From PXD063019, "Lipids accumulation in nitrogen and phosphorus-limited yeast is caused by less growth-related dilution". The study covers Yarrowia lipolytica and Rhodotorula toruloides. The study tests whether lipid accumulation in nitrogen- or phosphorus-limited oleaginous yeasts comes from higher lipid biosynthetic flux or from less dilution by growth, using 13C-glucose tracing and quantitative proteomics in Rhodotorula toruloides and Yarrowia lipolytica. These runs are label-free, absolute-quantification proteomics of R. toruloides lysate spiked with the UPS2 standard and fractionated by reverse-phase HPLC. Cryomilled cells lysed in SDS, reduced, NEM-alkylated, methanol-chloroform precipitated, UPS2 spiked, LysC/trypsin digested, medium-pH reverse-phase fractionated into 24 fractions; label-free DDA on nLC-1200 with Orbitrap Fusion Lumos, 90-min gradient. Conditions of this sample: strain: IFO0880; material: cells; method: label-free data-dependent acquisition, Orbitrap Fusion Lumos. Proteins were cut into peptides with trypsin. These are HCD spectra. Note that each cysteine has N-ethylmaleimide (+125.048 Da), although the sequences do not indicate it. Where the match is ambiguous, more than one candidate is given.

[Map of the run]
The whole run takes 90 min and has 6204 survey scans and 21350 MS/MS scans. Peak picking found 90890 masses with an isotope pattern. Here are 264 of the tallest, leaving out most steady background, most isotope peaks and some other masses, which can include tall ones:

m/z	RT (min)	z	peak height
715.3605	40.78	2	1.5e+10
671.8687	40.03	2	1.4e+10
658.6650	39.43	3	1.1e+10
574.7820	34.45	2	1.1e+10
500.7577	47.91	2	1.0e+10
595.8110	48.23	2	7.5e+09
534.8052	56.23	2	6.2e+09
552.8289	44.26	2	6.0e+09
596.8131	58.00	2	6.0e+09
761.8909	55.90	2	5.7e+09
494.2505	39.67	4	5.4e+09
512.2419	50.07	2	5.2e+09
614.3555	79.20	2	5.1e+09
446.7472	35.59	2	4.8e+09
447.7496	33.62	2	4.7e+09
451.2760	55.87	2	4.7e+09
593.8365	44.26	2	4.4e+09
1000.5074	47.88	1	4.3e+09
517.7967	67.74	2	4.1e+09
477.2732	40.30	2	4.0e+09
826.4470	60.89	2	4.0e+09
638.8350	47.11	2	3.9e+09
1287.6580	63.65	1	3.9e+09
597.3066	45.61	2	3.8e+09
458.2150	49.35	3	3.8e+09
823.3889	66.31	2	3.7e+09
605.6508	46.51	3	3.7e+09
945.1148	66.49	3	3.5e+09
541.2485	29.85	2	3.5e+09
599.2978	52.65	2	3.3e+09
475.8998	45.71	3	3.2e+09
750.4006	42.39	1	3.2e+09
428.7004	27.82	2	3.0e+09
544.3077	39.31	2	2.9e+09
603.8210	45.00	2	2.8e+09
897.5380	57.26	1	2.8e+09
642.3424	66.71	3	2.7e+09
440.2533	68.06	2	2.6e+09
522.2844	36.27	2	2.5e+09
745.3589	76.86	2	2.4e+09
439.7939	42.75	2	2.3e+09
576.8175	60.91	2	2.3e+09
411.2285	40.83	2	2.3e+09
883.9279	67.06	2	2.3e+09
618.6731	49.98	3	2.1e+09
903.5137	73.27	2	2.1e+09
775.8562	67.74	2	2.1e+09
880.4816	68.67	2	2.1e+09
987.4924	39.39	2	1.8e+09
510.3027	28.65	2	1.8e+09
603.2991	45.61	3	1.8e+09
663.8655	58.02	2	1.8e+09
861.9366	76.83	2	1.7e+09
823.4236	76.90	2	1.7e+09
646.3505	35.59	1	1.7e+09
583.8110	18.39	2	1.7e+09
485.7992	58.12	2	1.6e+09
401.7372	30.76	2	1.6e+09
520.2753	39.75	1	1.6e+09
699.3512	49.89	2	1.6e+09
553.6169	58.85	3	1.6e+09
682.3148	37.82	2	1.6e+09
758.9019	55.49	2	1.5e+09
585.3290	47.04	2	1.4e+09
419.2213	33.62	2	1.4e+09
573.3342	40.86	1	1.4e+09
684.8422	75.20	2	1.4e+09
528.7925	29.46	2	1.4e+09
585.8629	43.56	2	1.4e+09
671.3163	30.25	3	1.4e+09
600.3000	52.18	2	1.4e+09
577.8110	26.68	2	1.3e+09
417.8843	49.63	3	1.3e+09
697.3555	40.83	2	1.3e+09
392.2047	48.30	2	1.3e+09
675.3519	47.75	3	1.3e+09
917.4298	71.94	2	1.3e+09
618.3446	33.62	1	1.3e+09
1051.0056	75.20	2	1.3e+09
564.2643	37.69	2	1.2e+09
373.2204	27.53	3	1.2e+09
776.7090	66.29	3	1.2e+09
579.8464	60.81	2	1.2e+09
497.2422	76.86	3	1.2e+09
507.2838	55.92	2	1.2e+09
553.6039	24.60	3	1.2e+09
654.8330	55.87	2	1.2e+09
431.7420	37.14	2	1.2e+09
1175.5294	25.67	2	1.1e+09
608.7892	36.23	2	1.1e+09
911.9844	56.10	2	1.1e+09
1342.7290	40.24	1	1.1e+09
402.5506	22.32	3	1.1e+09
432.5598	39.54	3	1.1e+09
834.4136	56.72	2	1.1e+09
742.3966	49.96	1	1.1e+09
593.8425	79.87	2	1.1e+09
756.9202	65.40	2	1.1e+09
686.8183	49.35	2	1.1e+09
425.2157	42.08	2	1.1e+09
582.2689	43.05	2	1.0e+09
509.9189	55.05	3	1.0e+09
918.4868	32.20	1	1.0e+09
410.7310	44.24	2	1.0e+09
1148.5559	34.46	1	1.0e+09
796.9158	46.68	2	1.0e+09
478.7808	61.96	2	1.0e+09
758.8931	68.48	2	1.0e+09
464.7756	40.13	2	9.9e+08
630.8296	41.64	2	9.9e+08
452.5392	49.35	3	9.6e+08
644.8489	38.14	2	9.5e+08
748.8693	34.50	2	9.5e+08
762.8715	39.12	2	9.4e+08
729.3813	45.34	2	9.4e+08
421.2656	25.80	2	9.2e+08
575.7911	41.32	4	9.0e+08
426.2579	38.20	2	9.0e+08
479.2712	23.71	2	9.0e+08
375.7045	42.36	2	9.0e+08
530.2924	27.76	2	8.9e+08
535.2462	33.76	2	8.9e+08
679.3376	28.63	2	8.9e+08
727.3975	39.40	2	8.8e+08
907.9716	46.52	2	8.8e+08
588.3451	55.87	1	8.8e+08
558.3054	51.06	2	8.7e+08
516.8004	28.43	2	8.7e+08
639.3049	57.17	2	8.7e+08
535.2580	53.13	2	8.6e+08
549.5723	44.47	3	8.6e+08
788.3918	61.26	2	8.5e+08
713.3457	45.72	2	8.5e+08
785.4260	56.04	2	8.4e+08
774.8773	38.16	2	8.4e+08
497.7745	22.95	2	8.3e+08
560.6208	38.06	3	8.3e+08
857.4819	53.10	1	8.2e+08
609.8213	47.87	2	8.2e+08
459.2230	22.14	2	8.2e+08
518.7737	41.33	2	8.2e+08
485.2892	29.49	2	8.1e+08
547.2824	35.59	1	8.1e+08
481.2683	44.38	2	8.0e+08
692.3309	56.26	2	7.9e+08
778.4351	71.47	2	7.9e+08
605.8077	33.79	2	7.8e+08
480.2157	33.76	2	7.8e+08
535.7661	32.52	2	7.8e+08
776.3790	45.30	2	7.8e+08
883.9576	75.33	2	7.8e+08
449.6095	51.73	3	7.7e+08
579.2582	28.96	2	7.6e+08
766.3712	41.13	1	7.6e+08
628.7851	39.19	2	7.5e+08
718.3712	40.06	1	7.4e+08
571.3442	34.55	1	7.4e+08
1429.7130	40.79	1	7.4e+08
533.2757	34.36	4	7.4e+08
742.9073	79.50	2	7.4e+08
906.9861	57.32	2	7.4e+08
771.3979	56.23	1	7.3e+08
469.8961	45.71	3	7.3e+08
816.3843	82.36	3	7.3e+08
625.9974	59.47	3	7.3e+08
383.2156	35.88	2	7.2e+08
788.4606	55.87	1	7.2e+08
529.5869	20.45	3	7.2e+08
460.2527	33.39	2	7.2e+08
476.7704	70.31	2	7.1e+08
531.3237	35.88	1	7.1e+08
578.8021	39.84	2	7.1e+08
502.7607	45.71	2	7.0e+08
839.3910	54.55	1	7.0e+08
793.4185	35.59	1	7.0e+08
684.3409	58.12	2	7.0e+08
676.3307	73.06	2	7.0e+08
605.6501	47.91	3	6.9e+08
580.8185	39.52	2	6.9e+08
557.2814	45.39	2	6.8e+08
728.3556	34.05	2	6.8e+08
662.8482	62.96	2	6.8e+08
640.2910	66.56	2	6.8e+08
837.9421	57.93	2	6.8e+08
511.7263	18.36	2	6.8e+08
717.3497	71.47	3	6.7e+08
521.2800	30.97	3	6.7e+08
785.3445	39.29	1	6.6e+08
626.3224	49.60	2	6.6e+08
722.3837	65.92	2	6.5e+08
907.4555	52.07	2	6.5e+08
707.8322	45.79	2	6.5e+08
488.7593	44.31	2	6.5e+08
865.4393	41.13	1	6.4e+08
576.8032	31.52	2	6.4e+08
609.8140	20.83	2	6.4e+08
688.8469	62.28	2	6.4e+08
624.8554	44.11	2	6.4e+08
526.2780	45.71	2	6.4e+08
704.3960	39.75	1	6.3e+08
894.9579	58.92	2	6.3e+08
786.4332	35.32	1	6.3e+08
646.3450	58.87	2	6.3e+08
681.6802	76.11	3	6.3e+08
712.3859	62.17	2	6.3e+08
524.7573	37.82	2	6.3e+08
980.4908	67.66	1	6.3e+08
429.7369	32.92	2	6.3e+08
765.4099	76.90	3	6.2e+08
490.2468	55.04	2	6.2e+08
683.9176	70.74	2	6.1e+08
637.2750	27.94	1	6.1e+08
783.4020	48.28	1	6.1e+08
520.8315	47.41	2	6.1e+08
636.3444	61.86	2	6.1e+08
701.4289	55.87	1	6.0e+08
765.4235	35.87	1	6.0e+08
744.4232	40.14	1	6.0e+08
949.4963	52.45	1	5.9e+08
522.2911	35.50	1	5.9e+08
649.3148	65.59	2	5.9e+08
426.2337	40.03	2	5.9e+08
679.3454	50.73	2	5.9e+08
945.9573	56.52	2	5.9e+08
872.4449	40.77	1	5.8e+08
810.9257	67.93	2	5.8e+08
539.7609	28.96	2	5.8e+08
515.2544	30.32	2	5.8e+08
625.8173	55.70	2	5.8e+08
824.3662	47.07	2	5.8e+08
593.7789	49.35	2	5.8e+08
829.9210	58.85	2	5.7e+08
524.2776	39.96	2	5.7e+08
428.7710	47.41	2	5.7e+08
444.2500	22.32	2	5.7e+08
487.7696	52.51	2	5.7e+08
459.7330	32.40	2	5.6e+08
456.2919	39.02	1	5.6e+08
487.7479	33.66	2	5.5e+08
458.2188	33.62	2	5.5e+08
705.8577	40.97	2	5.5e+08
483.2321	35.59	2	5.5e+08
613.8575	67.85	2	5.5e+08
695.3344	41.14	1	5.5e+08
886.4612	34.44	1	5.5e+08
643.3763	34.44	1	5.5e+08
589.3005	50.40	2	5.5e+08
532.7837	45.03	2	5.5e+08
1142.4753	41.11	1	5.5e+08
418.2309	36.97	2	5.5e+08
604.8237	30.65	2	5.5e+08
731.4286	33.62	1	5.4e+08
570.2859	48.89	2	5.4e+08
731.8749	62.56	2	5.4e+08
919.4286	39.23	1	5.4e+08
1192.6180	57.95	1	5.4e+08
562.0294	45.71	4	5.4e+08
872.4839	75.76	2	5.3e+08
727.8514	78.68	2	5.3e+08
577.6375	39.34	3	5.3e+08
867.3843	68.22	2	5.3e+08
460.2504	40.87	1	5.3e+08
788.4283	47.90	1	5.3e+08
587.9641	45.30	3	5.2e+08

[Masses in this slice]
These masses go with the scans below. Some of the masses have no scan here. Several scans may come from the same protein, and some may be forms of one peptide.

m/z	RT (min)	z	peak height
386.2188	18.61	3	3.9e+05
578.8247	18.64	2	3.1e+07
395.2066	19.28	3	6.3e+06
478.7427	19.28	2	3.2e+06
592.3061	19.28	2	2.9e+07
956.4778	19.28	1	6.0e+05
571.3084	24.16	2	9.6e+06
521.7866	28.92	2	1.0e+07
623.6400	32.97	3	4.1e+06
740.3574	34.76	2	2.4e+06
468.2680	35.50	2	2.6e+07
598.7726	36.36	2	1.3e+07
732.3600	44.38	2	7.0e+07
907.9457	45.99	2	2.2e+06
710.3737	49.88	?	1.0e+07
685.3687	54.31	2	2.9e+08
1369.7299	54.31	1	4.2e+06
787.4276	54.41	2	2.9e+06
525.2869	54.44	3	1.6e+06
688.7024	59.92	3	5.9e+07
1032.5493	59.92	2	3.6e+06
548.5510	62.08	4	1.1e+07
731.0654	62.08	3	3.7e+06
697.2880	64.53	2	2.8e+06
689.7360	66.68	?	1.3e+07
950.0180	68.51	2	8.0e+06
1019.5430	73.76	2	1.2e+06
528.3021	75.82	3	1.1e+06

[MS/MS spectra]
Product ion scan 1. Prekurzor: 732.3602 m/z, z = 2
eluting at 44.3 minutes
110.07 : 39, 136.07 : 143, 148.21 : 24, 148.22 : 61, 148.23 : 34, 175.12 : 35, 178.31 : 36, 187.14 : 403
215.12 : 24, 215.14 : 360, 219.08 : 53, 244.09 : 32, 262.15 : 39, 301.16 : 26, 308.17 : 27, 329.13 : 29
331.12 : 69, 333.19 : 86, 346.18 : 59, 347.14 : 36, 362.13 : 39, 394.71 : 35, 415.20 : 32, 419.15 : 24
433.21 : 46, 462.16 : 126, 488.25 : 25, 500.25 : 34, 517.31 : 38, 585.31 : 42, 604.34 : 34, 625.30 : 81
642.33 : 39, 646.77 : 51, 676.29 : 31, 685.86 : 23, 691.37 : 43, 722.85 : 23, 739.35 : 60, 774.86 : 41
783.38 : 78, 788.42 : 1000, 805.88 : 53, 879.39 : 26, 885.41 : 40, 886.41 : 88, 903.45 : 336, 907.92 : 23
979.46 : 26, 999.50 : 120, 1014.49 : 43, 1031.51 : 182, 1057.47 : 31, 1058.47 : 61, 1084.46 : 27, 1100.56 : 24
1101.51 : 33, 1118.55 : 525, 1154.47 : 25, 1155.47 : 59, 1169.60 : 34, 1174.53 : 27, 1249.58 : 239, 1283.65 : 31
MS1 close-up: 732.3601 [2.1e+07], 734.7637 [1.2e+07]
Interpreted peaks: y1 (175.12), a2 (187.14), b2 (215.14), internal MS (219.08), internal QD (244.09), y2 (262.15), internal MSQ-H2O (329.13), internal SQD (331.12), y3 (333.19), b3 (346.18), internal MSQ (347.14), y8++ (394.71), b4-H2O (415.20), b4 (433.21), internal MSQD (462.16), y5 (517.31), y6 (604.34), y12++ (625.30), b6 (676.29), y7 (691.37), y8 (788.42), y9-NH3 (886.41), y9 (903.45), y10-NH3 (1014.49), y10 (1031.51), y11-NH3 (1101.51), y11 (1118.55), y12 (1249.58)
Top hit: TLMSQDPSSAIASR
Reliability: 99%

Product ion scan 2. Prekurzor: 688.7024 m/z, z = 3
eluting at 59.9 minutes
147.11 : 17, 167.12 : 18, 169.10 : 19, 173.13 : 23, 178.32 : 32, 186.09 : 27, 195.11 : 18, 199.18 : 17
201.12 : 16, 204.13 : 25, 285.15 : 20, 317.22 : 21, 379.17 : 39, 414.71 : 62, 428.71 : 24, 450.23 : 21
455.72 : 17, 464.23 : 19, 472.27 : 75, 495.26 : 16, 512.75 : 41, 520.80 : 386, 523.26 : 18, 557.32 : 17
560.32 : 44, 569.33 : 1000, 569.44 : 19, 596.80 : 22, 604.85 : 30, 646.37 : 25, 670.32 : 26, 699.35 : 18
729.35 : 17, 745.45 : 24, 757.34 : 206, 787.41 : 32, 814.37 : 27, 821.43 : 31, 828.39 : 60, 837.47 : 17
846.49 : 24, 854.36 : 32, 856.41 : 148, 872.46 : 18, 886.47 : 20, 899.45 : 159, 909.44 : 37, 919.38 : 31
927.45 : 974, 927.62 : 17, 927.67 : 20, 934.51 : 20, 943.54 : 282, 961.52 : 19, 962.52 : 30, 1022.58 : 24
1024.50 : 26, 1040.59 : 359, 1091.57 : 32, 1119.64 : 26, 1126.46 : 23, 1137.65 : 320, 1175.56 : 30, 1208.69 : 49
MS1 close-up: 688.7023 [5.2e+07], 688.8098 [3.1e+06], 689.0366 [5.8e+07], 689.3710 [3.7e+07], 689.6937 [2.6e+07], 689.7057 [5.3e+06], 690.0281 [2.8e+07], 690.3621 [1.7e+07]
Interpreted peaks: y1 (147.11), internal PP-CO (167.12), internal AP (169.10), internal PP (195.11), a2 (201.12), y2 (204.13), y3 (317.22), b6++ (379.17), b7++ (428.71), b8-NH3++ (455.72), b8++ (464.23), y9++ (472.27), b9++ (512.75), y10++ (520.80), y11-H2O++ (560.32), y11++ (569.33), y12++ (604.85), y6 (646.37), a6 (729.35), y7 (745.45), b6 (757.34), y8 (846.49), b7 (856.41), a8 (899.45), b8-H2O (909.44), b8 (927.45), y9 (943.54), y10-H2O (1022.58), b9 (1024.50), y10 (1040.59), y11-H2O (1119.64), y11 (1137.65), y12 (1208.69)
Top hit: LDRENEVAPPPTVSLELGK
Reliability: 99%

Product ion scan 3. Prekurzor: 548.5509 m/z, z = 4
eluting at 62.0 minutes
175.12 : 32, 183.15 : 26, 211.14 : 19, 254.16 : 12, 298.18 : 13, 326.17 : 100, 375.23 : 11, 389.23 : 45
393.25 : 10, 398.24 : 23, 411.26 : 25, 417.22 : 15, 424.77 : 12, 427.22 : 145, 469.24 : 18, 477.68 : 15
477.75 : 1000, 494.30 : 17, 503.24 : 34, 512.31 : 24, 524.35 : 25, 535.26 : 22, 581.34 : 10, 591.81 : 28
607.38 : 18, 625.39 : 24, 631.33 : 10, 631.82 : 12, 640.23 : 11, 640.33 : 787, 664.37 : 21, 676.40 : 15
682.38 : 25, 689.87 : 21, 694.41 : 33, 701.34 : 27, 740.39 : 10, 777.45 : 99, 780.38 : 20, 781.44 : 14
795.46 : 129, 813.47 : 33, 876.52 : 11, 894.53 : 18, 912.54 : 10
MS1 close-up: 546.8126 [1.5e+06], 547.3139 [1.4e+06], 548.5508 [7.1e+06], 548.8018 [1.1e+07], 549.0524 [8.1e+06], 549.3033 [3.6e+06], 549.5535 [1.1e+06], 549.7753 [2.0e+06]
Interpreted peaks: y1 (175.12), a2 (183.15), b2 (211.14), internal PR (254.16), internal PVT (298.18), internal PLD (326.17), b4-H2O (393.25), b4 (411.26), y10+++ (427.22), y7-NH3++ (469.24), y7++ (477.75), internal PVTLT (512.31), b5 (524.35), y8++ (535.26), y9++ (591.81), b6-H2O (607.38), b6 (625.39), y10-H2O++ (631.33), y10-NH3++ (631.82), y10++ (640.33), y11++ (689.87), b7-H2O (694.41), y5 (701.34), y12++ (740.39), internal PRPEYH (780.38), b8-H2O (795.46), b8 (813.47), b9-H2O (894.53), b9 (912.54)
Top hit: IPVTLTSTVPLDPRPEYHR
Reliability: 99%

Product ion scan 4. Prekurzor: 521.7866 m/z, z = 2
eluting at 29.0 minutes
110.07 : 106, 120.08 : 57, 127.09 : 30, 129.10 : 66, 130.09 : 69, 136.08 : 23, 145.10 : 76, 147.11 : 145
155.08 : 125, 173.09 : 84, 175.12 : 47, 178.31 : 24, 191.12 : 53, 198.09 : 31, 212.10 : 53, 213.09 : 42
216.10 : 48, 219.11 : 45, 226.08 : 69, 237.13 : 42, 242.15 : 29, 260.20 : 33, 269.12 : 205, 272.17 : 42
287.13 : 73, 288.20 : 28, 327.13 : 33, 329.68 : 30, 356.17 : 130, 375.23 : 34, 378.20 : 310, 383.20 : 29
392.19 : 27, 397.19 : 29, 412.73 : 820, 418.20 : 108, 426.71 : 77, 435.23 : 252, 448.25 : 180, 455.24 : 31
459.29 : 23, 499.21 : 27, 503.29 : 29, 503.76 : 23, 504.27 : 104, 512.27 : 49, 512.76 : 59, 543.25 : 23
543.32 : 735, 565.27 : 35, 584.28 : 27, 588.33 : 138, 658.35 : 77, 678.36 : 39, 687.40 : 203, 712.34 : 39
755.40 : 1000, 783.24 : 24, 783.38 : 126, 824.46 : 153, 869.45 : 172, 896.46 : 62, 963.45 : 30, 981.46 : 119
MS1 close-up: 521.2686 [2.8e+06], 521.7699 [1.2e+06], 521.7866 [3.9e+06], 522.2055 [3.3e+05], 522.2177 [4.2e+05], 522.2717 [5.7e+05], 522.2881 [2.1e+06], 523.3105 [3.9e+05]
Interpreted peaks: imm(H) (110.07), imm(F) (120.08), y1-H2O (129.10), y1-NH3 (130.09), y1 (147.11), a2 (191.12), b2 (219.11), y2 (260.20), b3 (356.17), b7++ (392.19), y7++ (412.73), y8++ (448.25), b4 (455.24), y4 (459.29), b5 (584.28), y5 (588.33), y6 (687.40), b6 (712.34), b7 (783.38), y7 (824.46), b8 (896.46)
Top hit: FAHVEQAIK
Reliability: 99%
Apparently also in the isolation window: ATNPDPASLR/2 at m/z 521.27, with b2 (173.09), y1 (175.12), b3 (287.13), y2 (288.20), y3 (375.23), b5 (499.21), y5 (543.32), y6 (658.35), y7 (755.40), y8 (869.45)

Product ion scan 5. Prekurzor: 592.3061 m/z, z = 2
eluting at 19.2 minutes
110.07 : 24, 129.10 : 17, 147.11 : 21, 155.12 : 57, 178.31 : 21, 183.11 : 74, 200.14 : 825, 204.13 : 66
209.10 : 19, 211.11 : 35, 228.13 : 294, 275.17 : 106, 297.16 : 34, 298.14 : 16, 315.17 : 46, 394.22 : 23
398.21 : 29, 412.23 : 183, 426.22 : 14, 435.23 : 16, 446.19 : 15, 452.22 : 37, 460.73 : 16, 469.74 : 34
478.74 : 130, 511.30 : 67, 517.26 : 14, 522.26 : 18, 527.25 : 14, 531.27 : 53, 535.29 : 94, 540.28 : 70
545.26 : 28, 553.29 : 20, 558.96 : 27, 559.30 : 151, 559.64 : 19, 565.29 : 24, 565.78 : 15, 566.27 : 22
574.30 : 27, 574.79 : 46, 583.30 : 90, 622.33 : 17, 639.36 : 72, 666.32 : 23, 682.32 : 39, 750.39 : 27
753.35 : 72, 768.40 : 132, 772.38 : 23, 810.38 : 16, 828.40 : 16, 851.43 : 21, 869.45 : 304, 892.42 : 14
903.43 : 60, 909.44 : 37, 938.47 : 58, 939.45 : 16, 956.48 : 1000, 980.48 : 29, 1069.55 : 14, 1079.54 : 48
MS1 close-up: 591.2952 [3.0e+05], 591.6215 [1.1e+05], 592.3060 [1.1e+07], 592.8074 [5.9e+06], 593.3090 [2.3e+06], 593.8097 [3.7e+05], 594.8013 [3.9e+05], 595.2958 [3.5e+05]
Interpreted peaks: imm(H) (110.07), y1-H2O (129.10), y1 (147.11), a2 (200.14), y2 (204.13), internal HA (209.10), b2-NH3 (211.11), b2 (228.13), y3 (275.17), b3-H2O (297.16), b3-NH3 (298.14), b3 (315.17), y4-H2O (394.22), b4-H2O (398.21), y4 (412.23), y8-H2O++ (426.22), y8++ (435.23), internal STEQ (446.19), y9-H2O++ (469.74), y9++ (478.74), y5 (511.30), a5 (517.26), b5-H2O (527.25), y10++ (535.29), b5 (545.26), y6-NH3 (622.33), y6 (639.36), y7-H2O (750.39), y7 (768.40), b7 (772.38), y8-H2O (851.43), y8 (869.45), b8-NH3 (892.42), b8 (909.44), y9-H2O (938.47), y9-NH3 (939.45), y9 (956.48), b9 (980.48)
Top hit: NLSTEQVHAGK
Reliability: 99%

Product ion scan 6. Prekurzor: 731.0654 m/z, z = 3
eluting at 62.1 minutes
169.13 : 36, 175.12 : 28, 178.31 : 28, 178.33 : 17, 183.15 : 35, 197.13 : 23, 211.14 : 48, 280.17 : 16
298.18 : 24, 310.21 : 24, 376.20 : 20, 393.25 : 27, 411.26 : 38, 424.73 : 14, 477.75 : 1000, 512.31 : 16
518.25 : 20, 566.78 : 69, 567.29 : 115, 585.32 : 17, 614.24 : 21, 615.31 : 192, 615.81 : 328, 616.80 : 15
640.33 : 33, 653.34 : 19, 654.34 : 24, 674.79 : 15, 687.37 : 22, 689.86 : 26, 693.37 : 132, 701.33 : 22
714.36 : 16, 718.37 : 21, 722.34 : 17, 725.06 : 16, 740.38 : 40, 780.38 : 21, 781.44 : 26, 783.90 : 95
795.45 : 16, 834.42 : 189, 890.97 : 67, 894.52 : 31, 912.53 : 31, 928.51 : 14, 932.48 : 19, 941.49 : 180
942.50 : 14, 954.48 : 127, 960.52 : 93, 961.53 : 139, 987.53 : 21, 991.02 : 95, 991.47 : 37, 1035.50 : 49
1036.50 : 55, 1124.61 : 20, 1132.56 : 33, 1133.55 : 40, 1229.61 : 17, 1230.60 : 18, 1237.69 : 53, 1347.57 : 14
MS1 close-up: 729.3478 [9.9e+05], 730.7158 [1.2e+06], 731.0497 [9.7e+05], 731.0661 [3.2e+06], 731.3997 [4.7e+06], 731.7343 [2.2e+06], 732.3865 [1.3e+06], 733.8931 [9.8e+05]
Same neutral mass as scan 3, in a different charge state and at about the same time. The peaks in common include that scan's b4, b9, y1, y5, y7++, y10++, y11++ and y12++.
Interpreted peaks: internal PV-CO (169.13), y1 (175.12), a2 (183.15), internal PV (197.13), b2 (211.14), internal PVT-H2O (280.17), internal PVT (298.18), b3 (310.21), b4-H2O (393.25), b4 (411.26), y7++ (477.75), y10++ (640.33), y11++ (689.86), y18+++ (693.37), y5 (701.33), p-H2O+++ (725.06), y12++ (740.38), internal PRPEYH (780.38), y13++ (783.90), b8-H2O (795.45), y14++ (834.42), y15++ (890.97), b9-H2O (894.52), b9 (912.53), y16-H2O++ (932.48), y16++ (941.49), y7 (954.48), y17++ (991.02), b12 (1237.69)
Top hit: IPVTLTSTVPLDPRPEYHR
Reliability: 99%

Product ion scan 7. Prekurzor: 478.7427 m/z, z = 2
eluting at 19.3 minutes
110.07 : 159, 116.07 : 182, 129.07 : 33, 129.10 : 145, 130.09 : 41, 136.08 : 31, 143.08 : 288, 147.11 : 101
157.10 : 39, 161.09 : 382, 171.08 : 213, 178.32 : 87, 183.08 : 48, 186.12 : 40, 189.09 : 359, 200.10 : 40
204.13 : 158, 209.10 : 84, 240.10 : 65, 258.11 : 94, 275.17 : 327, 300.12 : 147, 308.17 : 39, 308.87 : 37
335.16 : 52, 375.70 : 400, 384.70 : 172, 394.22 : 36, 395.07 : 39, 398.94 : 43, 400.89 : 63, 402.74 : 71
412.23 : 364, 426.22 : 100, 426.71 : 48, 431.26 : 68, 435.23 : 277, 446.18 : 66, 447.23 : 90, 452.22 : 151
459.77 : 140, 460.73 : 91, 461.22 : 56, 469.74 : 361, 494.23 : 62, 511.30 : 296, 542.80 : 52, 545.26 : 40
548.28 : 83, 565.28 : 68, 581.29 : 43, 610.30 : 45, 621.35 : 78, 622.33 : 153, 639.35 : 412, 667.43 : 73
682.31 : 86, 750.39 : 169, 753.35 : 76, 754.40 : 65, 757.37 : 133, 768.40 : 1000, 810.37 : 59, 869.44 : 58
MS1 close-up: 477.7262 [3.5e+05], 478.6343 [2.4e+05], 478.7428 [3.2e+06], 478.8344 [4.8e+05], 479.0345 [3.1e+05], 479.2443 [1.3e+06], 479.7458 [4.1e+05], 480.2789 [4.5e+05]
Relative to scan 5, the neutral mass is about 227.13 Da lighter. The two peak together, so the shorter may have broken off the longer in the ion source. Recurring here: scan 5's y2, y3, y4, y5, y6, y7, y8 and y8++. Moved by the same mass: scan 5's b7 to 545.26 (b5 here), b8 to 682.31 (b6 here), b9 to 753.35 (b7 here).
Interpreted peaks: imm(H) (110.07), internal AG (129.07), y1-H2O (129.10), y1-NH3 (130.09), y1 (147.11), a2 (161.09), b2-H2O (171.08), y2-H2O (186.12), b2 (189.09), y2 (204.13), internal HA (209.10), internal EQ-H2O (240.10), internal EQ (258.11), y3 (275.17), b3-H2O (300.12), internal VHA (308.17), y7-H2O++ (375.70), y7++ (384.70), y4-H2O (394.22), y4 (412.23), y8-H2O++ (426.22), y8-NH3++ (426.71), y8++ (435.23), b4 (446.18), p-H2O++ (469.74), internal EQVH (494.23), y5 (511.30), b5 (545.26), y6-NH3 (622.33), y6 (639.35), b6 (682.31), y7-H2O (750.39), b7 (753.35), y7 (768.40), b8 (810.37), y8 (869.44)
Top hit: STEQVHAGK
Reliability: 99%

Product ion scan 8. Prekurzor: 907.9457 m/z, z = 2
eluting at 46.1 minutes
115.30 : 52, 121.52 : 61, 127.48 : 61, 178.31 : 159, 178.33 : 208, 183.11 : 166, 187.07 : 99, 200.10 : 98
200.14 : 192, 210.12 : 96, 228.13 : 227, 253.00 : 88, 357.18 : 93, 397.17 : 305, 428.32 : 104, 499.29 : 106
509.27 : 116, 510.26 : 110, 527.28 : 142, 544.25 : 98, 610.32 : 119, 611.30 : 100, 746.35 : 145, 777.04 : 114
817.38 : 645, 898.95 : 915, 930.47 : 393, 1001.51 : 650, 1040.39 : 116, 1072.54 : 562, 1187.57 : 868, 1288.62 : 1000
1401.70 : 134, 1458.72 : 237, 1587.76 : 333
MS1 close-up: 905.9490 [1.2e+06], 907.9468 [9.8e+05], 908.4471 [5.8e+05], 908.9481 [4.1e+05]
Interpreted peaks: internal EG (187.07), internal AQ (200.10), a2 (200.14), b2-H2O (210.12), b2 (228.13), b3 (357.18), b4-NH3 (397.17), a5 (499.29), b5-H2O (509.27), b5-NH3 (510.26), b5 (527.28), b6-H2O (610.32), b6-NH3 (611.30), y6 (746.35), y7 (817.38), p-H2O++ (898.95), y8 (930.47), y9 (1001.51), y10 (1072.54), y11 (1187.57), y12 (1288.62), y13 (1401.70), y14 (1458.72), y15 (1587.76)
Top hit: QVEGLTDAAIAQDEAQR
Reliability: 99%

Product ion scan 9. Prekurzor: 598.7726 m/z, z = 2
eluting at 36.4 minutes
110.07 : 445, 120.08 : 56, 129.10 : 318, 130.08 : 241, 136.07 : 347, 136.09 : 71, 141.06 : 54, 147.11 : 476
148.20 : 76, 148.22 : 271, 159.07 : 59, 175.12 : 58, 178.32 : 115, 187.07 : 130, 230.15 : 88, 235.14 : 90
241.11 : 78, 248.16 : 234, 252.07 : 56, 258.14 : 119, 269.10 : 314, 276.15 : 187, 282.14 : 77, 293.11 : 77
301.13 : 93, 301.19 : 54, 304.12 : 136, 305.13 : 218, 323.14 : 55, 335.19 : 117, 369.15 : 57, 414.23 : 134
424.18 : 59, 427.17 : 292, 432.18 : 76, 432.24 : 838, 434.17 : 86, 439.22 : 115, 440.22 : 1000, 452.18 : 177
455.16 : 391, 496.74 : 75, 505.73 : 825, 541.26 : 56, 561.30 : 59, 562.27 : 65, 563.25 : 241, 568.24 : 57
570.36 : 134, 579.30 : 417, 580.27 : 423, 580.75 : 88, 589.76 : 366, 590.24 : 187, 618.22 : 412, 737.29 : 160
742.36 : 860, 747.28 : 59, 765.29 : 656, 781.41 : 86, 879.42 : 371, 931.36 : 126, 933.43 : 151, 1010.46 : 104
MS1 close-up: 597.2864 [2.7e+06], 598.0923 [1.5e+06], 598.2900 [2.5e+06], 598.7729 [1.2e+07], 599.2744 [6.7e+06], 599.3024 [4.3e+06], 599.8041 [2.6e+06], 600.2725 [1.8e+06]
Interpreted peaks: imm(H) (110.07), imm(F) (120.08), y1-H2O (129.10), y1-NH3 (130.08), imm(Y) (136.07), y1 (147.11), a2 (159.07), b2 (187.07), y2-H2O (230.15), internal MH-CO (241.11), y2 (248.16), internal MH (269.10), internal HY (301.13), y3 (335.19), y4-H2O (414.23), a4 (427.17), y4 (432.24), y7++ (440.22), b4 (455.16), y8++ (505.73), y5-H2O (561.30), y9++ (563.25), y5 (579.30), p-H2O++ (589.76), b5 (618.22), a6 (737.29), y6 (742.36), b6-H2O (747.28), b6 (765.29), y7 (879.42), b8-H2O (931.36), y8 (1010.46)
Top hit: ADMHYFPSTK
Reliability: 99%

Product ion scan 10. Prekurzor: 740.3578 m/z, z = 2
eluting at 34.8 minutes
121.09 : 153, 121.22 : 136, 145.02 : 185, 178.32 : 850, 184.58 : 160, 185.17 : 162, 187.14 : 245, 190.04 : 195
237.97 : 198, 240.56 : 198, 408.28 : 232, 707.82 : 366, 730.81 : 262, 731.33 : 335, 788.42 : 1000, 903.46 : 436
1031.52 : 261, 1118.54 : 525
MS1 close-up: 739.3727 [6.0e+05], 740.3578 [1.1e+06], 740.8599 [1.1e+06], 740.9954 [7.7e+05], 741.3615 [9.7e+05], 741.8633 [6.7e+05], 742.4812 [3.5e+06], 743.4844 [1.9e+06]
Relative to scan 1, this peptide measures about 16.00 Da heavier. The peaks in common include scan 1's y8, y9, y10 and y11.
Interpreted peaks: a2 (187.14), y8 (788.42), y9 (903.46), y10 (1031.52), y11 (1118.54)
Top hit: TLM[+15.9949]SQDPSSAIASR
Reliability: 90%

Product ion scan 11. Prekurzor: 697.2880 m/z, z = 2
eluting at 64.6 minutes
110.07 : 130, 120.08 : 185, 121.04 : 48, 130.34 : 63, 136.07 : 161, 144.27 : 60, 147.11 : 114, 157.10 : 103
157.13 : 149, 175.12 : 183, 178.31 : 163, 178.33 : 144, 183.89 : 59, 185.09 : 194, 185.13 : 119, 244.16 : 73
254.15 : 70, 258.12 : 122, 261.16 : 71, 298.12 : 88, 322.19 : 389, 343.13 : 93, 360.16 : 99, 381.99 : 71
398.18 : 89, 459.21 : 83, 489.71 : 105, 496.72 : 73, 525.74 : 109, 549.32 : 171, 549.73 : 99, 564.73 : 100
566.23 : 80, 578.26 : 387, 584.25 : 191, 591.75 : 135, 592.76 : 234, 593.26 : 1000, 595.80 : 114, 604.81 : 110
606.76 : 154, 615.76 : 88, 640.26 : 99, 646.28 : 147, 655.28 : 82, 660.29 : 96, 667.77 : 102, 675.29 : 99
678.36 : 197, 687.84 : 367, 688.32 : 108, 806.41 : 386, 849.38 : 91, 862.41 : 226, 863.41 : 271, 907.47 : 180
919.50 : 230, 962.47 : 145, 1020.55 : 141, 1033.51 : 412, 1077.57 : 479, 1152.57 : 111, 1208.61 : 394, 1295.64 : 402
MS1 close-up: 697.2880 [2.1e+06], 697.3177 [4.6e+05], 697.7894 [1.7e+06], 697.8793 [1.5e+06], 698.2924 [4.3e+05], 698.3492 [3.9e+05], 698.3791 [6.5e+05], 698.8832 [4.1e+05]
Interpreted peaks: none made
Top hit: unidentified

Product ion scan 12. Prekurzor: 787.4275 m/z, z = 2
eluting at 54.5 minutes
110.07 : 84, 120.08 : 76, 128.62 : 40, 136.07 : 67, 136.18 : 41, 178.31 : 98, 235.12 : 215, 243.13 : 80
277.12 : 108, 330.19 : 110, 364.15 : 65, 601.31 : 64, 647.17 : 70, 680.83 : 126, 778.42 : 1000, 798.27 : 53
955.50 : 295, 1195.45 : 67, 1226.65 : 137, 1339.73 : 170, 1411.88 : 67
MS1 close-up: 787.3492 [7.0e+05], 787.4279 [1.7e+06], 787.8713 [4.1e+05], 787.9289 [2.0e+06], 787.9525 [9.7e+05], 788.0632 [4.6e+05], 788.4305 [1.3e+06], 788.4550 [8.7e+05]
Interpreted peaks: imm(H) (110.07), b2 (235.12), b3-H2O (330.19), y5 (601.31), p-H2O++ (778.42), y9 (955.50), y12 (1226.65), y13 (1339.73)
Top hit: HPLSLAPSAVPPMTR
Reliability: 90%

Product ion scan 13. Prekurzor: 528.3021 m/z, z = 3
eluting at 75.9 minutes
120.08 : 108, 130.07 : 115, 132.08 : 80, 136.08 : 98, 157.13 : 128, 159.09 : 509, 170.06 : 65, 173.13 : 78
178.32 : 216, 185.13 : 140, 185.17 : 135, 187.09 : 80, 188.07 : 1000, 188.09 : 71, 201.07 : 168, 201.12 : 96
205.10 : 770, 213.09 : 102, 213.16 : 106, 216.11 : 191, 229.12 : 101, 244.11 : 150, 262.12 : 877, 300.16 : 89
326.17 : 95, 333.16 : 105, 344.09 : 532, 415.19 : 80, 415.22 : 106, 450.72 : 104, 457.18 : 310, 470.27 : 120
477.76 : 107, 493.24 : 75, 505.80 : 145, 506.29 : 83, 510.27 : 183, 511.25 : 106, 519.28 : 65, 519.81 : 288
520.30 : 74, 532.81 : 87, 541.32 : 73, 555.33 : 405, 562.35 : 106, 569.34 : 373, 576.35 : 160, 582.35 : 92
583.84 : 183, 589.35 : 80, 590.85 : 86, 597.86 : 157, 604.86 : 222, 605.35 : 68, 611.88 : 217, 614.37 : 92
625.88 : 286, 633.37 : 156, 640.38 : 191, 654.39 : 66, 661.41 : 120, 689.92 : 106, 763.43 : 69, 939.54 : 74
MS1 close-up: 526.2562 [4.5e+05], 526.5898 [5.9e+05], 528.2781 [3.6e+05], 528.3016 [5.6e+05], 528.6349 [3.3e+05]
Interpreted peaks: imm(W) (159.09), y1-H2O (187.09), y1 (205.10), y2-H2O (244.11), y2 (262.12), internal PDL (326.17), y3 (333.16), b8++ (470.27), b9++ (519.81), b10++ (569.34), y11-H2O++ (590.85), b5 (614.37), b11++ (625.88), b12++ (661.41), b13++ (689.92), b8 (939.54)
Top hit: IRDTKPDLVVLAGW
Reliability: 99%

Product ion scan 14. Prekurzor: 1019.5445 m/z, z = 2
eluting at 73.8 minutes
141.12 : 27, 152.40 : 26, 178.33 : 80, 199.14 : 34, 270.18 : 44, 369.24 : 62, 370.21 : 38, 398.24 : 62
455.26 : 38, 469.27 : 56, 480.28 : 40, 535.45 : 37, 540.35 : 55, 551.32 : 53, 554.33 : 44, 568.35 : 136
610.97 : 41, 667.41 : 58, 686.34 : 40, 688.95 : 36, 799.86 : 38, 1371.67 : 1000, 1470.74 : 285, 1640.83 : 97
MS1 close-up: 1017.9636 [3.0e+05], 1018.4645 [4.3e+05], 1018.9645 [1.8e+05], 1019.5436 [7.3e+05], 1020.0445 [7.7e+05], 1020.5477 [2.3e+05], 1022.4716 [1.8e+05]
Interpreted peaks: b2 (199.14), b3 (270.18), internal AQGI (370.21), b4 (398.24), b5 (455.26), a6 (540.35), b6-NH3 (551.32), b6 (568.35), b7 (667.41), y12++ (686.34), y12 (1371.67), y13 (1470.74), y15 (1640.83)
Top hit: VVAQGIVPDETAEIVENVR
Reliability: 90%

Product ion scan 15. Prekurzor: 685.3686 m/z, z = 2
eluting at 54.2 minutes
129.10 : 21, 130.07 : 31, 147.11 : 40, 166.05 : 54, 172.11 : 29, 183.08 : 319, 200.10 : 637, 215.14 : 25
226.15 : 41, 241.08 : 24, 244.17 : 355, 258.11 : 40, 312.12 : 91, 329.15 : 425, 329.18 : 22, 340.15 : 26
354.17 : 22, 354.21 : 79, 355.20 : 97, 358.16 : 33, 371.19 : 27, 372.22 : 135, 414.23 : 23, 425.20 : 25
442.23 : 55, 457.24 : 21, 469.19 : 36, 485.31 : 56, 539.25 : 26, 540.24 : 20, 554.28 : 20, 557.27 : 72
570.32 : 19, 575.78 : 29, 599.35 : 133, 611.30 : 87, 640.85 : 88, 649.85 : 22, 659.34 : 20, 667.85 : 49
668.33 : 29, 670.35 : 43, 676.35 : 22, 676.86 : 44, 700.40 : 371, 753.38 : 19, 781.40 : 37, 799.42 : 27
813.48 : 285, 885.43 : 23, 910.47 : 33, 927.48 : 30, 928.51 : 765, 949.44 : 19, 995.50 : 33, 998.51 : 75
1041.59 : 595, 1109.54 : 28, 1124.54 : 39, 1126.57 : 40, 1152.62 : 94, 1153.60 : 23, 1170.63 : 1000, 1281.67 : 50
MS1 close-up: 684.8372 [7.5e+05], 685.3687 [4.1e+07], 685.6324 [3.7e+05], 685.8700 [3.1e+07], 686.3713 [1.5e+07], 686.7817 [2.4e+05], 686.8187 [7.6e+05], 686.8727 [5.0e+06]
Interpreted peaks: y1-H2O (129.10), y1 (147.11), a2 (172.11), b2-NH3 (183.08), b2 (200.10), internal LT (215.14), y2-H2O (226.15), y2 (244.17), internal QE (258.11), b3-NH3 (312.12), b3 (329.15), internal LTN (329.18), internal ELD-H2O (340.15), y3-H2O (354.21), y3-NH3 (355.20), internal ELD (358.16), internal QEL (371.19), y3 (372.22), a4 (414.23), b4-NH3 (425.20), b4 (442.23), internal TNIQ (457.24), y4 (485.31), b5-H2O (539.25), y5 (599.35), y11-H2O++ (640.85), y11++ (649.85), p-NH3++ (676.86), y6 (700.40), b7-H2O (753.38), y7 (813.48), b8 (885.43), y8 (928.51), b9 (998.51), y9 (1041.59), b10-NH3 (1109.54), b10 (1126.57), y10-H2O (1152.62), y10-NH3 (1153.60), y10 (1170.63), y11-NH3 (1281.67)
Top hit: AQELDLTNIQPK
Reliability: 99%

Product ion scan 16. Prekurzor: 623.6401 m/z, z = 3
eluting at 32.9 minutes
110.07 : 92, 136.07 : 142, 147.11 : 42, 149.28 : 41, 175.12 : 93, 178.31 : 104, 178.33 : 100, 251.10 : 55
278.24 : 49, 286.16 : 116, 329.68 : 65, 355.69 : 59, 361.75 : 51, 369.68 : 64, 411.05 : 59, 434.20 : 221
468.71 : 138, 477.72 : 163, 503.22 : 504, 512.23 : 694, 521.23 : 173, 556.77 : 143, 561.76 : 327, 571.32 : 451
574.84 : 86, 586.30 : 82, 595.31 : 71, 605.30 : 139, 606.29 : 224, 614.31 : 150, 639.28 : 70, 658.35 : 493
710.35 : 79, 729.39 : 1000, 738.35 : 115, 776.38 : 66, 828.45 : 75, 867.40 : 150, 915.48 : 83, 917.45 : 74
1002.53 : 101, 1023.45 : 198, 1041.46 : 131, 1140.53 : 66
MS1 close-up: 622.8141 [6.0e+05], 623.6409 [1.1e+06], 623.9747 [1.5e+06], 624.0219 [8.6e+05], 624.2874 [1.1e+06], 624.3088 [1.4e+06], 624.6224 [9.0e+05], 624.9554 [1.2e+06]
Interpreted peaks: imm(H) (110.07), y1 (175.12), y5++ (286.16), y6++ (329.68), b6++ (369.68), b7++ (434.20), b8-H2O++ (468.71), b8++ (477.72), b9-H2O++ (512.23), b9++ (521.23), b10-H2O++ (561.76), y5 (571.32), b11++ (606.29), b5 (639.28), y6 (658.35), a6 (710.35), y7 (729.39), b6 (738.35), y8 (828.45), b7 (867.40), y9 (915.48), y10 (1002.53), b9-H2O (1023.45), b9 (1041.46), b10 (1140.53)
Top hit: HRDETVESSVASPEIGR
Reliability: 99%

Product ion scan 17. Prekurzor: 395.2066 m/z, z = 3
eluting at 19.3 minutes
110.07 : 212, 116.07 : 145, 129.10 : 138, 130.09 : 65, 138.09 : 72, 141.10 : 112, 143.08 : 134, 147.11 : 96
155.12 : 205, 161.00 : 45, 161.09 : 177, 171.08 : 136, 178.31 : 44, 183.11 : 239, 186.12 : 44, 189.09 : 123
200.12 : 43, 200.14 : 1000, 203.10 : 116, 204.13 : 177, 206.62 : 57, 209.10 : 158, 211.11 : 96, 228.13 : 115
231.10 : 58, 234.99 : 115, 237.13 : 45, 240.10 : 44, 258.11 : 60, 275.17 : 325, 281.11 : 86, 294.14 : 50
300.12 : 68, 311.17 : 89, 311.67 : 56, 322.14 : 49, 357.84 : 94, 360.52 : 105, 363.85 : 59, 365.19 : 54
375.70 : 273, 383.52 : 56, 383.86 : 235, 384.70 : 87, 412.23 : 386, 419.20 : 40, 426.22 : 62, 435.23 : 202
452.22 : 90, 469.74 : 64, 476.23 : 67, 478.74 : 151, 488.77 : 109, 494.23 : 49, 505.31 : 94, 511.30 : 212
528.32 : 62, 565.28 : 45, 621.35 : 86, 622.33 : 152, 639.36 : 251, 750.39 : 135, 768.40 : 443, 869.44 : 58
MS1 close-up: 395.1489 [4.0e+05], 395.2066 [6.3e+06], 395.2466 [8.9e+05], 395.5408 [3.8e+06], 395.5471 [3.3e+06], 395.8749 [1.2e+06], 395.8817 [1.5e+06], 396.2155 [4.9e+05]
Same neutral mass as scan 5, at another charge and at about the same time. Recurring here: that scan's y3, y4, y5, y6, y7, y8, y8++ and y9++.
Interpreted peaks: imm(H) (110.07), y1-H2O (129.10), y1-NH3 (130.09), y3++ (138.09), y1 (147.11), internal ST-CO (161.09), internal ST-H2O (171.08), y2-H2O (186.12), internal ST (189.09), a2 (200.14), internal TE-CO (203.10), y2 (204.13), y4++ (206.62), internal HA (209.10), b2-NH3 (211.11), b2 (228.13), internal TE (231.10), internal VH (237.13), internal EQ-H2O (240.10), internal EQ (258.11), y3 (275.17), y6-NH3++ (311.67), internal QVH (365.19), y7-H2O++ (375.70), y7++ (384.70), y4 (412.23), y8-H2O++ (426.22), y8++ (435.23), y9-H2O++ (469.74), y9++ (478.74), internal EQVH (494.23), y5 (511.30), y6-NH3 (622.33), y6 (639.36), y7-H2O (750.39), y7 (768.40), y8 (869.44)
Top hit: NLSTEQVHAGK
Reliability: 99%

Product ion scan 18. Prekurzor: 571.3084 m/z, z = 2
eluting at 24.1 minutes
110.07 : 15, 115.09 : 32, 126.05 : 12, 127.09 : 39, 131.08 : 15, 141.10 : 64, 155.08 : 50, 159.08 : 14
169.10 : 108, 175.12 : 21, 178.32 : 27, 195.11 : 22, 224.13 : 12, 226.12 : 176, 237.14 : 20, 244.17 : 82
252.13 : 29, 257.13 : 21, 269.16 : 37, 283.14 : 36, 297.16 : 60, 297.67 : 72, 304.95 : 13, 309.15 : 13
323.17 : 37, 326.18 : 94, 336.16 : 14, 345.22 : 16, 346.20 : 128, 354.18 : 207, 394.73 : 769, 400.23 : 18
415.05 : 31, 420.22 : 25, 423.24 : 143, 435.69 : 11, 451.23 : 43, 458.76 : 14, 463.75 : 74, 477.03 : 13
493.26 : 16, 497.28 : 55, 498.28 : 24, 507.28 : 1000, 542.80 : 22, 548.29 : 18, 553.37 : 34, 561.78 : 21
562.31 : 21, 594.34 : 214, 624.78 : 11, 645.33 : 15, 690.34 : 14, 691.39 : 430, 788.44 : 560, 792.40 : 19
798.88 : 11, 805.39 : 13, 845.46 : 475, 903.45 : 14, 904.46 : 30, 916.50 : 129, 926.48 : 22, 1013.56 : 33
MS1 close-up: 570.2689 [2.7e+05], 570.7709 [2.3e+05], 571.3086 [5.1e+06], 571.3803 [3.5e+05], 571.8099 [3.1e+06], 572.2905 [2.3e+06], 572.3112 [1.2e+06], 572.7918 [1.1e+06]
Interpreted peaks: internal GP-CO (127.09), internal AP-CO (141.10), internal GP (155.08), internal AP (169.10), y1 (175.12), internal PP (195.11), b3 (226.12), internal GPP (252.13), a4 (269.16), b4 (297.16), internal PPQ (323.17), a5 (326.18), b5-H2O (336.16), y6++ (346.20), b5 (354.18), y7++ (394.73), y3 (400.23), internal PPPQ (420.22), y8++ (423.24), b6 (451.23), y9++ (458.76), y4 (497.28), y10++ (507.28), y11++ (542.80), b7 (548.29), p-H2O++ (562.31), y5 (594.34), b8 (645.33), y6 (691.39), y7 (788.44), y8 (845.46), y9 (916.50), y10 (1013.56)
Top hit: GAPAGPPPPPQR
Reliability: 99%

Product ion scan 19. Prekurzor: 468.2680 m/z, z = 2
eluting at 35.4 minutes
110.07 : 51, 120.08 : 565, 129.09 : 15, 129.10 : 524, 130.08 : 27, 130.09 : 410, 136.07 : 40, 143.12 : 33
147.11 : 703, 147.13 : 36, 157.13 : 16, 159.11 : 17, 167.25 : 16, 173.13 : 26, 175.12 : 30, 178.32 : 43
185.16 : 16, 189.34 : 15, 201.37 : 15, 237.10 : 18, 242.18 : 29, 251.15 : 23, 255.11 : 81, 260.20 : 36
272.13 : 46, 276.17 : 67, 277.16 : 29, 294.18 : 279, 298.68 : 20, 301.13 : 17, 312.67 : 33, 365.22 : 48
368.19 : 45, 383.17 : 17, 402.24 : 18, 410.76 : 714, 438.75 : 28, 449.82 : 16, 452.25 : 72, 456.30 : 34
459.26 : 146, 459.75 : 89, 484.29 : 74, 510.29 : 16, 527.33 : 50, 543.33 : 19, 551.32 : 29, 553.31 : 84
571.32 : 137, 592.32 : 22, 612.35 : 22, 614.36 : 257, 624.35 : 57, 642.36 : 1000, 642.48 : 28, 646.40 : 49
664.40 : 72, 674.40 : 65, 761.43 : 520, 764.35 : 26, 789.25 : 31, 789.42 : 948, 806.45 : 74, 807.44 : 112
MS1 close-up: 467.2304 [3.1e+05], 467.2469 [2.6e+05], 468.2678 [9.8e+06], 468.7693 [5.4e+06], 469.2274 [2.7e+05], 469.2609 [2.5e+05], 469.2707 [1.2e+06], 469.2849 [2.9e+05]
Interpreted peaks: imm(F) (120.08), y1-H2O (129.10), y1-NH3 (130.09), y1 (147.11), b2-NH3 (255.11), b2 (272.13), y2-H2O (276.17), y2-NH3 (277.16), y2 (294.18), b6-H2O++ (312.67), y3 (365.22), b3-NH3 (368.19), y7-NH3++ (402.24), y7++ (410.76), y4 (452.25), a4 (456.30), p-H2O++ (459.26), p-NH3++ (459.75), b4 (484.29), a5 (543.33), y5 (551.32), b5-H2O (553.31), b5 (571.32), a6 (614.36), b6-H2O (624.35), b6 (642.36), y6 (664.40), a7 (761.43), b7 (789.42)
Top hit: DRLVSAFK
Reliability: 99%

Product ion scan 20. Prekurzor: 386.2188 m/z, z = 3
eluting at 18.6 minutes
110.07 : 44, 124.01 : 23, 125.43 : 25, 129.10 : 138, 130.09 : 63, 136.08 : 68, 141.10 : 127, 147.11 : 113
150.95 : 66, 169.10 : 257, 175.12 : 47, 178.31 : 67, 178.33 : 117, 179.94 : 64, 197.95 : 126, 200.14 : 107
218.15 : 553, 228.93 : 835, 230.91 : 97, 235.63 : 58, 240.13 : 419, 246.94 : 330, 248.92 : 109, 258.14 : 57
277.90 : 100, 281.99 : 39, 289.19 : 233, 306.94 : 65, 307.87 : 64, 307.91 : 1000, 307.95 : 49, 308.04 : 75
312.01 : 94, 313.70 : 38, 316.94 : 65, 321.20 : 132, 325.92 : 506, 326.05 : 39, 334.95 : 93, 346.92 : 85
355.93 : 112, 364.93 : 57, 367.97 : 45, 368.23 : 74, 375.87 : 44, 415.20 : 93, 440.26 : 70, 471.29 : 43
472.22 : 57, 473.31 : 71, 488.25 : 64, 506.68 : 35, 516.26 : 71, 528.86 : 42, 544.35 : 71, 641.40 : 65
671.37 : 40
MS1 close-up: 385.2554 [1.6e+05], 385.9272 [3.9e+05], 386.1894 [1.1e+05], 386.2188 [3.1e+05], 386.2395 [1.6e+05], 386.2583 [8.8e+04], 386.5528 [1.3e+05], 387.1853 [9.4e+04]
Interpreted peaks: y1-H2O (129.10), y1-NH3 (130.09), y1 (147.11), y2-H2O (200.14), y2 (218.15), y3 (289.19), y7++ (321.20), b5 (415.20), y5 (473.31), a6 (488.25), b6 (516.26), y6 (544.35), y7 (641.40)
Top hit: RGGSGTPAAIAAK
Reliability: 95%

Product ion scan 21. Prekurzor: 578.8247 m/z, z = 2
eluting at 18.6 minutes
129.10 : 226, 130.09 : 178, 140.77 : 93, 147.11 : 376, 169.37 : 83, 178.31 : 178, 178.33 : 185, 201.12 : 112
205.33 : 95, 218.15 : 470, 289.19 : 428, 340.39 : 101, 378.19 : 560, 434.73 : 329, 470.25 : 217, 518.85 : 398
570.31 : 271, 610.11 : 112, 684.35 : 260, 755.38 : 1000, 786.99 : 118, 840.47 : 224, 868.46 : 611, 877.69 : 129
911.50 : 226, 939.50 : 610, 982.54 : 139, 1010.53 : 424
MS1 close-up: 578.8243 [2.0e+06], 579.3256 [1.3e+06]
The same neutral mass as scan 20, in a different charge state and at about the same time. The peaks in common include that scan's y1, y2 and y3.
Interpreted peaks: y1-H2O (129.10), y1-NH3 (130.09), y1 (147.11), y2-NH3 (201.12), y2 (218.15), y3 (289.19), b9++ (378.19), b10++ (434.73), b11++ (470.25), p-NH3++ (570.31), b8 (684.35), b9 (755.38), b10 (868.46), a11 (911.50), b11 (939.50), a12 (982.54), b12 (1010.53)
Top hit: RGGSGTPAAIAAK
Reliability: 85%
Other possibilities: other 15%

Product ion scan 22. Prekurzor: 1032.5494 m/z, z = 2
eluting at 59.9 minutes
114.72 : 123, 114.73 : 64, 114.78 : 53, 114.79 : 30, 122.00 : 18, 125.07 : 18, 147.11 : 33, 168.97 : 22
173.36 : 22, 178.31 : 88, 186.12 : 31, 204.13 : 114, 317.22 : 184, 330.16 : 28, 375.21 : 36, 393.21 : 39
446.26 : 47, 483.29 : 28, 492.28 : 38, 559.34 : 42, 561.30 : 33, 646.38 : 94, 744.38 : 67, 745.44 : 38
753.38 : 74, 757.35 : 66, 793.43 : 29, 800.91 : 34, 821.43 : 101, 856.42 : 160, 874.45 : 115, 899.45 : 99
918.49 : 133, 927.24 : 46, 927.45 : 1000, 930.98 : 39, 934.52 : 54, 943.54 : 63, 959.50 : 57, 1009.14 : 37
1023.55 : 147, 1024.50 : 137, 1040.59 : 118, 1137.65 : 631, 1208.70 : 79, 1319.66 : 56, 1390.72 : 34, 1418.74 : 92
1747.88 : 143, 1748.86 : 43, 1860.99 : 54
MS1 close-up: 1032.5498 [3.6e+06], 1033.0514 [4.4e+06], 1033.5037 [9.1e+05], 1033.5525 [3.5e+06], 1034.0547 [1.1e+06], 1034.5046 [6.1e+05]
The same neutral mass as scan 2, at another charge and at about the same time. Shared peaks include scan 2's y2, y3, y6, y7, y9, y10, y11 and y12.
Interpreted peaks: y1 (147.11), y2-H2O (186.12), y2 (204.13), y3 (317.22), internal SLE (330.16), internal PPPT (393.21), y4 (446.26), internal PPPTV (492.28), y5 (559.34), y6 (646.38), b14-H2O++ (744.38), y7 (745.44), b14++ (753.38), b6 (757.35), b15-H2O++ (800.91), b7 (856.42), b16++ (874.45), a8 (899.45), y17++ (918.49), b8 (927.45), b17++ (930.98), y9 (943.54), b18++ (959.50), p-H2O++ (1023.55), b9 (1024.50), y10 (1040.59), y11 (1137.65), y12 (1208.70), b12 (1319.66), a13 (1390.72), b13 (1418.74), b16 (1747.88), b17 (1860.99)
Top hit: LDRENEVAPPPTVSLELGK
Reliability: 99%

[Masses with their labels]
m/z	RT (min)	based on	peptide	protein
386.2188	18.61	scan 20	RGGSGTPAAIAAK	FGENESH: predicted gene_12.163 protein (A0A0K3CN73)
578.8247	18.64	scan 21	RGGSGTPAAIAAK	FGENESH: predicted gene_12.163 protein (A0A0K3CN73)
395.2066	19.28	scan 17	NLSTEQVHAGK	FGENESH: predicted gene_16.127 protein (A0A0K3CRV6)
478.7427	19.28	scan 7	STEQVHAGK	FGENESH: predicted gene_16.127 protein (A0A0K3CRV6)
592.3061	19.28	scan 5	NLSTEQVHAGK	FGENESH: predicted gene_16.127 protein (A0A0K3CRV6)
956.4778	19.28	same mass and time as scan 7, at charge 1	STEQVHAGK	FGENESH: predicted gene_16.127 protein (A0A0K3CRV6)
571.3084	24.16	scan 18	GAPAGPPPPPQR	FGENESH: predicted gene_12.163 protein (A0A0K3CN73)
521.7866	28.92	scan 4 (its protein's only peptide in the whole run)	FAHVEQAIK	Calcineurin-like phosphoesterase domain-containing protein (A0A2S9ZXQ6) (rests on one peptide)
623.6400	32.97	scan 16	HRDETVESSVASPEIGR	FGENESH: predicted gene_16.127 protein (A0A0K3CRV6)
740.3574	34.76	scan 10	TLM[+15.9949]SQDPSSAIASR	MoaB/Mog domain-containing protein (A0A2T0AJB2)
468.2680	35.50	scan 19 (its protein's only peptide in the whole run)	DRLVSAFK	BY PROTMAP: gi|472587890|gb|EMS25386.1| transcriptional regulator Ngg1 [Rhodosporidium toruloides NP11] gi|647401606|emb|CDR47968.1| RHTO0S15e04324g1_1 [Rhodosporidium toruloides] (A0A0K3CEG7) (rests on one peptide)
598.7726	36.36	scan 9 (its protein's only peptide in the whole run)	ADMHYFPSTK	BY PROTMAP: gi|472586719|gb|EMS24238.1| regulatory subunit for Cdc7p protein kinase [Rhodosporidium toruloides NP11] gi|647398132|emb|CDR41759.1| RHTO0S06e05710g1_1 [Rhodosporidium toruloides] (A0A0K3C8N5) (rests on one peptide)
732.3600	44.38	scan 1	TLMSQDPSSAIASR	MoaB/Mog domain-containing protein (A0A2T0AJB2)
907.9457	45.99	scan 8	QVEGLTDAAIAQDEAQR	Coiled-coil domain containing (A0A511KI94)
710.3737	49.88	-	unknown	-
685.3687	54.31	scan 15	AQELDLTNIQPK	Coiled-coil domain containing (A0A511KI94)
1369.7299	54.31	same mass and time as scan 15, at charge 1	AQELDLTNIQPK	Coiled-coil domain containing (A0A511KI94)
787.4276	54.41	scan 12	HPLSLAPSAVPPMTR	FGENESH: predicted gene_12.163 protein (A0A0K3CN73)
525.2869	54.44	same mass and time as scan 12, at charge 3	HPLSLAPSAVPPMTR	FGENESH: predicted gene_12.163 protein (A0A0K3CN73)
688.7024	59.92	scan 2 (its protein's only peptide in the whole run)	LDRENEVAPPPTVSLELGK	MBF1 domain containing protein (A0A511KT35) (rests on one peptide)
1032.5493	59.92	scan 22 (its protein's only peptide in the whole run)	LDRENEVAPPPTVSLELGK	MBF1 domain containing protein (A0A511KT35) (rests on one peptide)
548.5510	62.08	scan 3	IPVTLTSTVPLDPRPEYHR	MoaB/Mog domain-containing protein (A0A2T0AJB2)
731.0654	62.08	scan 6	IPVTLTSTVPLDPRPEYHR	MoaB/Mog domain-containing protein (A0A2T0AJB2)
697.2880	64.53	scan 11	unknown	-
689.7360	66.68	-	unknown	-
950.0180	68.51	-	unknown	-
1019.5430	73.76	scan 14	VVAQGIVPDETAEIVENVR	MoaB/Mog domain-containing protein (A0A2T0AJB2)
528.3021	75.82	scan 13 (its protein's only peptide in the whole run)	IRDTKPDLVVLAGW	BY PROTMAP: gi|342319798|gb|EGU11744.1| putative Phosphoribosylglycinamide formyltransferase [Rhodotorula glutinis ATCC 204091] (A0A0K3CGY1) (rests on one peptide)

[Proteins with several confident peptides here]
- Scans 1, 3, 6, 10 and 14: 3 peptides of MoaB/Mog domain-containing protein (AAT19DRAFT_9166, A0A2T0AJB2). These scans cover residues 41-59, 235-248 and 605-623 of its 687 residues.
- Scans 5, 7, 16 and 17: 3 peptides of FGENESH: predicted gene_16.127 protein (FGENESH: predicted gene_16.127, A0A0K3CRV6). These scans cover residues 284-300 and 1220-1230 of its 1482 residues.
- Scans 8 and 15: 2 peptides of Coiled-coil domain containing (Rt10032_c08g3613, A0A511KI94). These scans cover residues 66-94 of its 161 residues.
- Scans 12, 18, 20 and 21: 3 peptides of FGENESH: predicted gene_12.163 protein (FGENESH: predicted gene_12.163, A0A0K3CN73). These scans cover residues 117-143 and 228-240 of its 507 residues.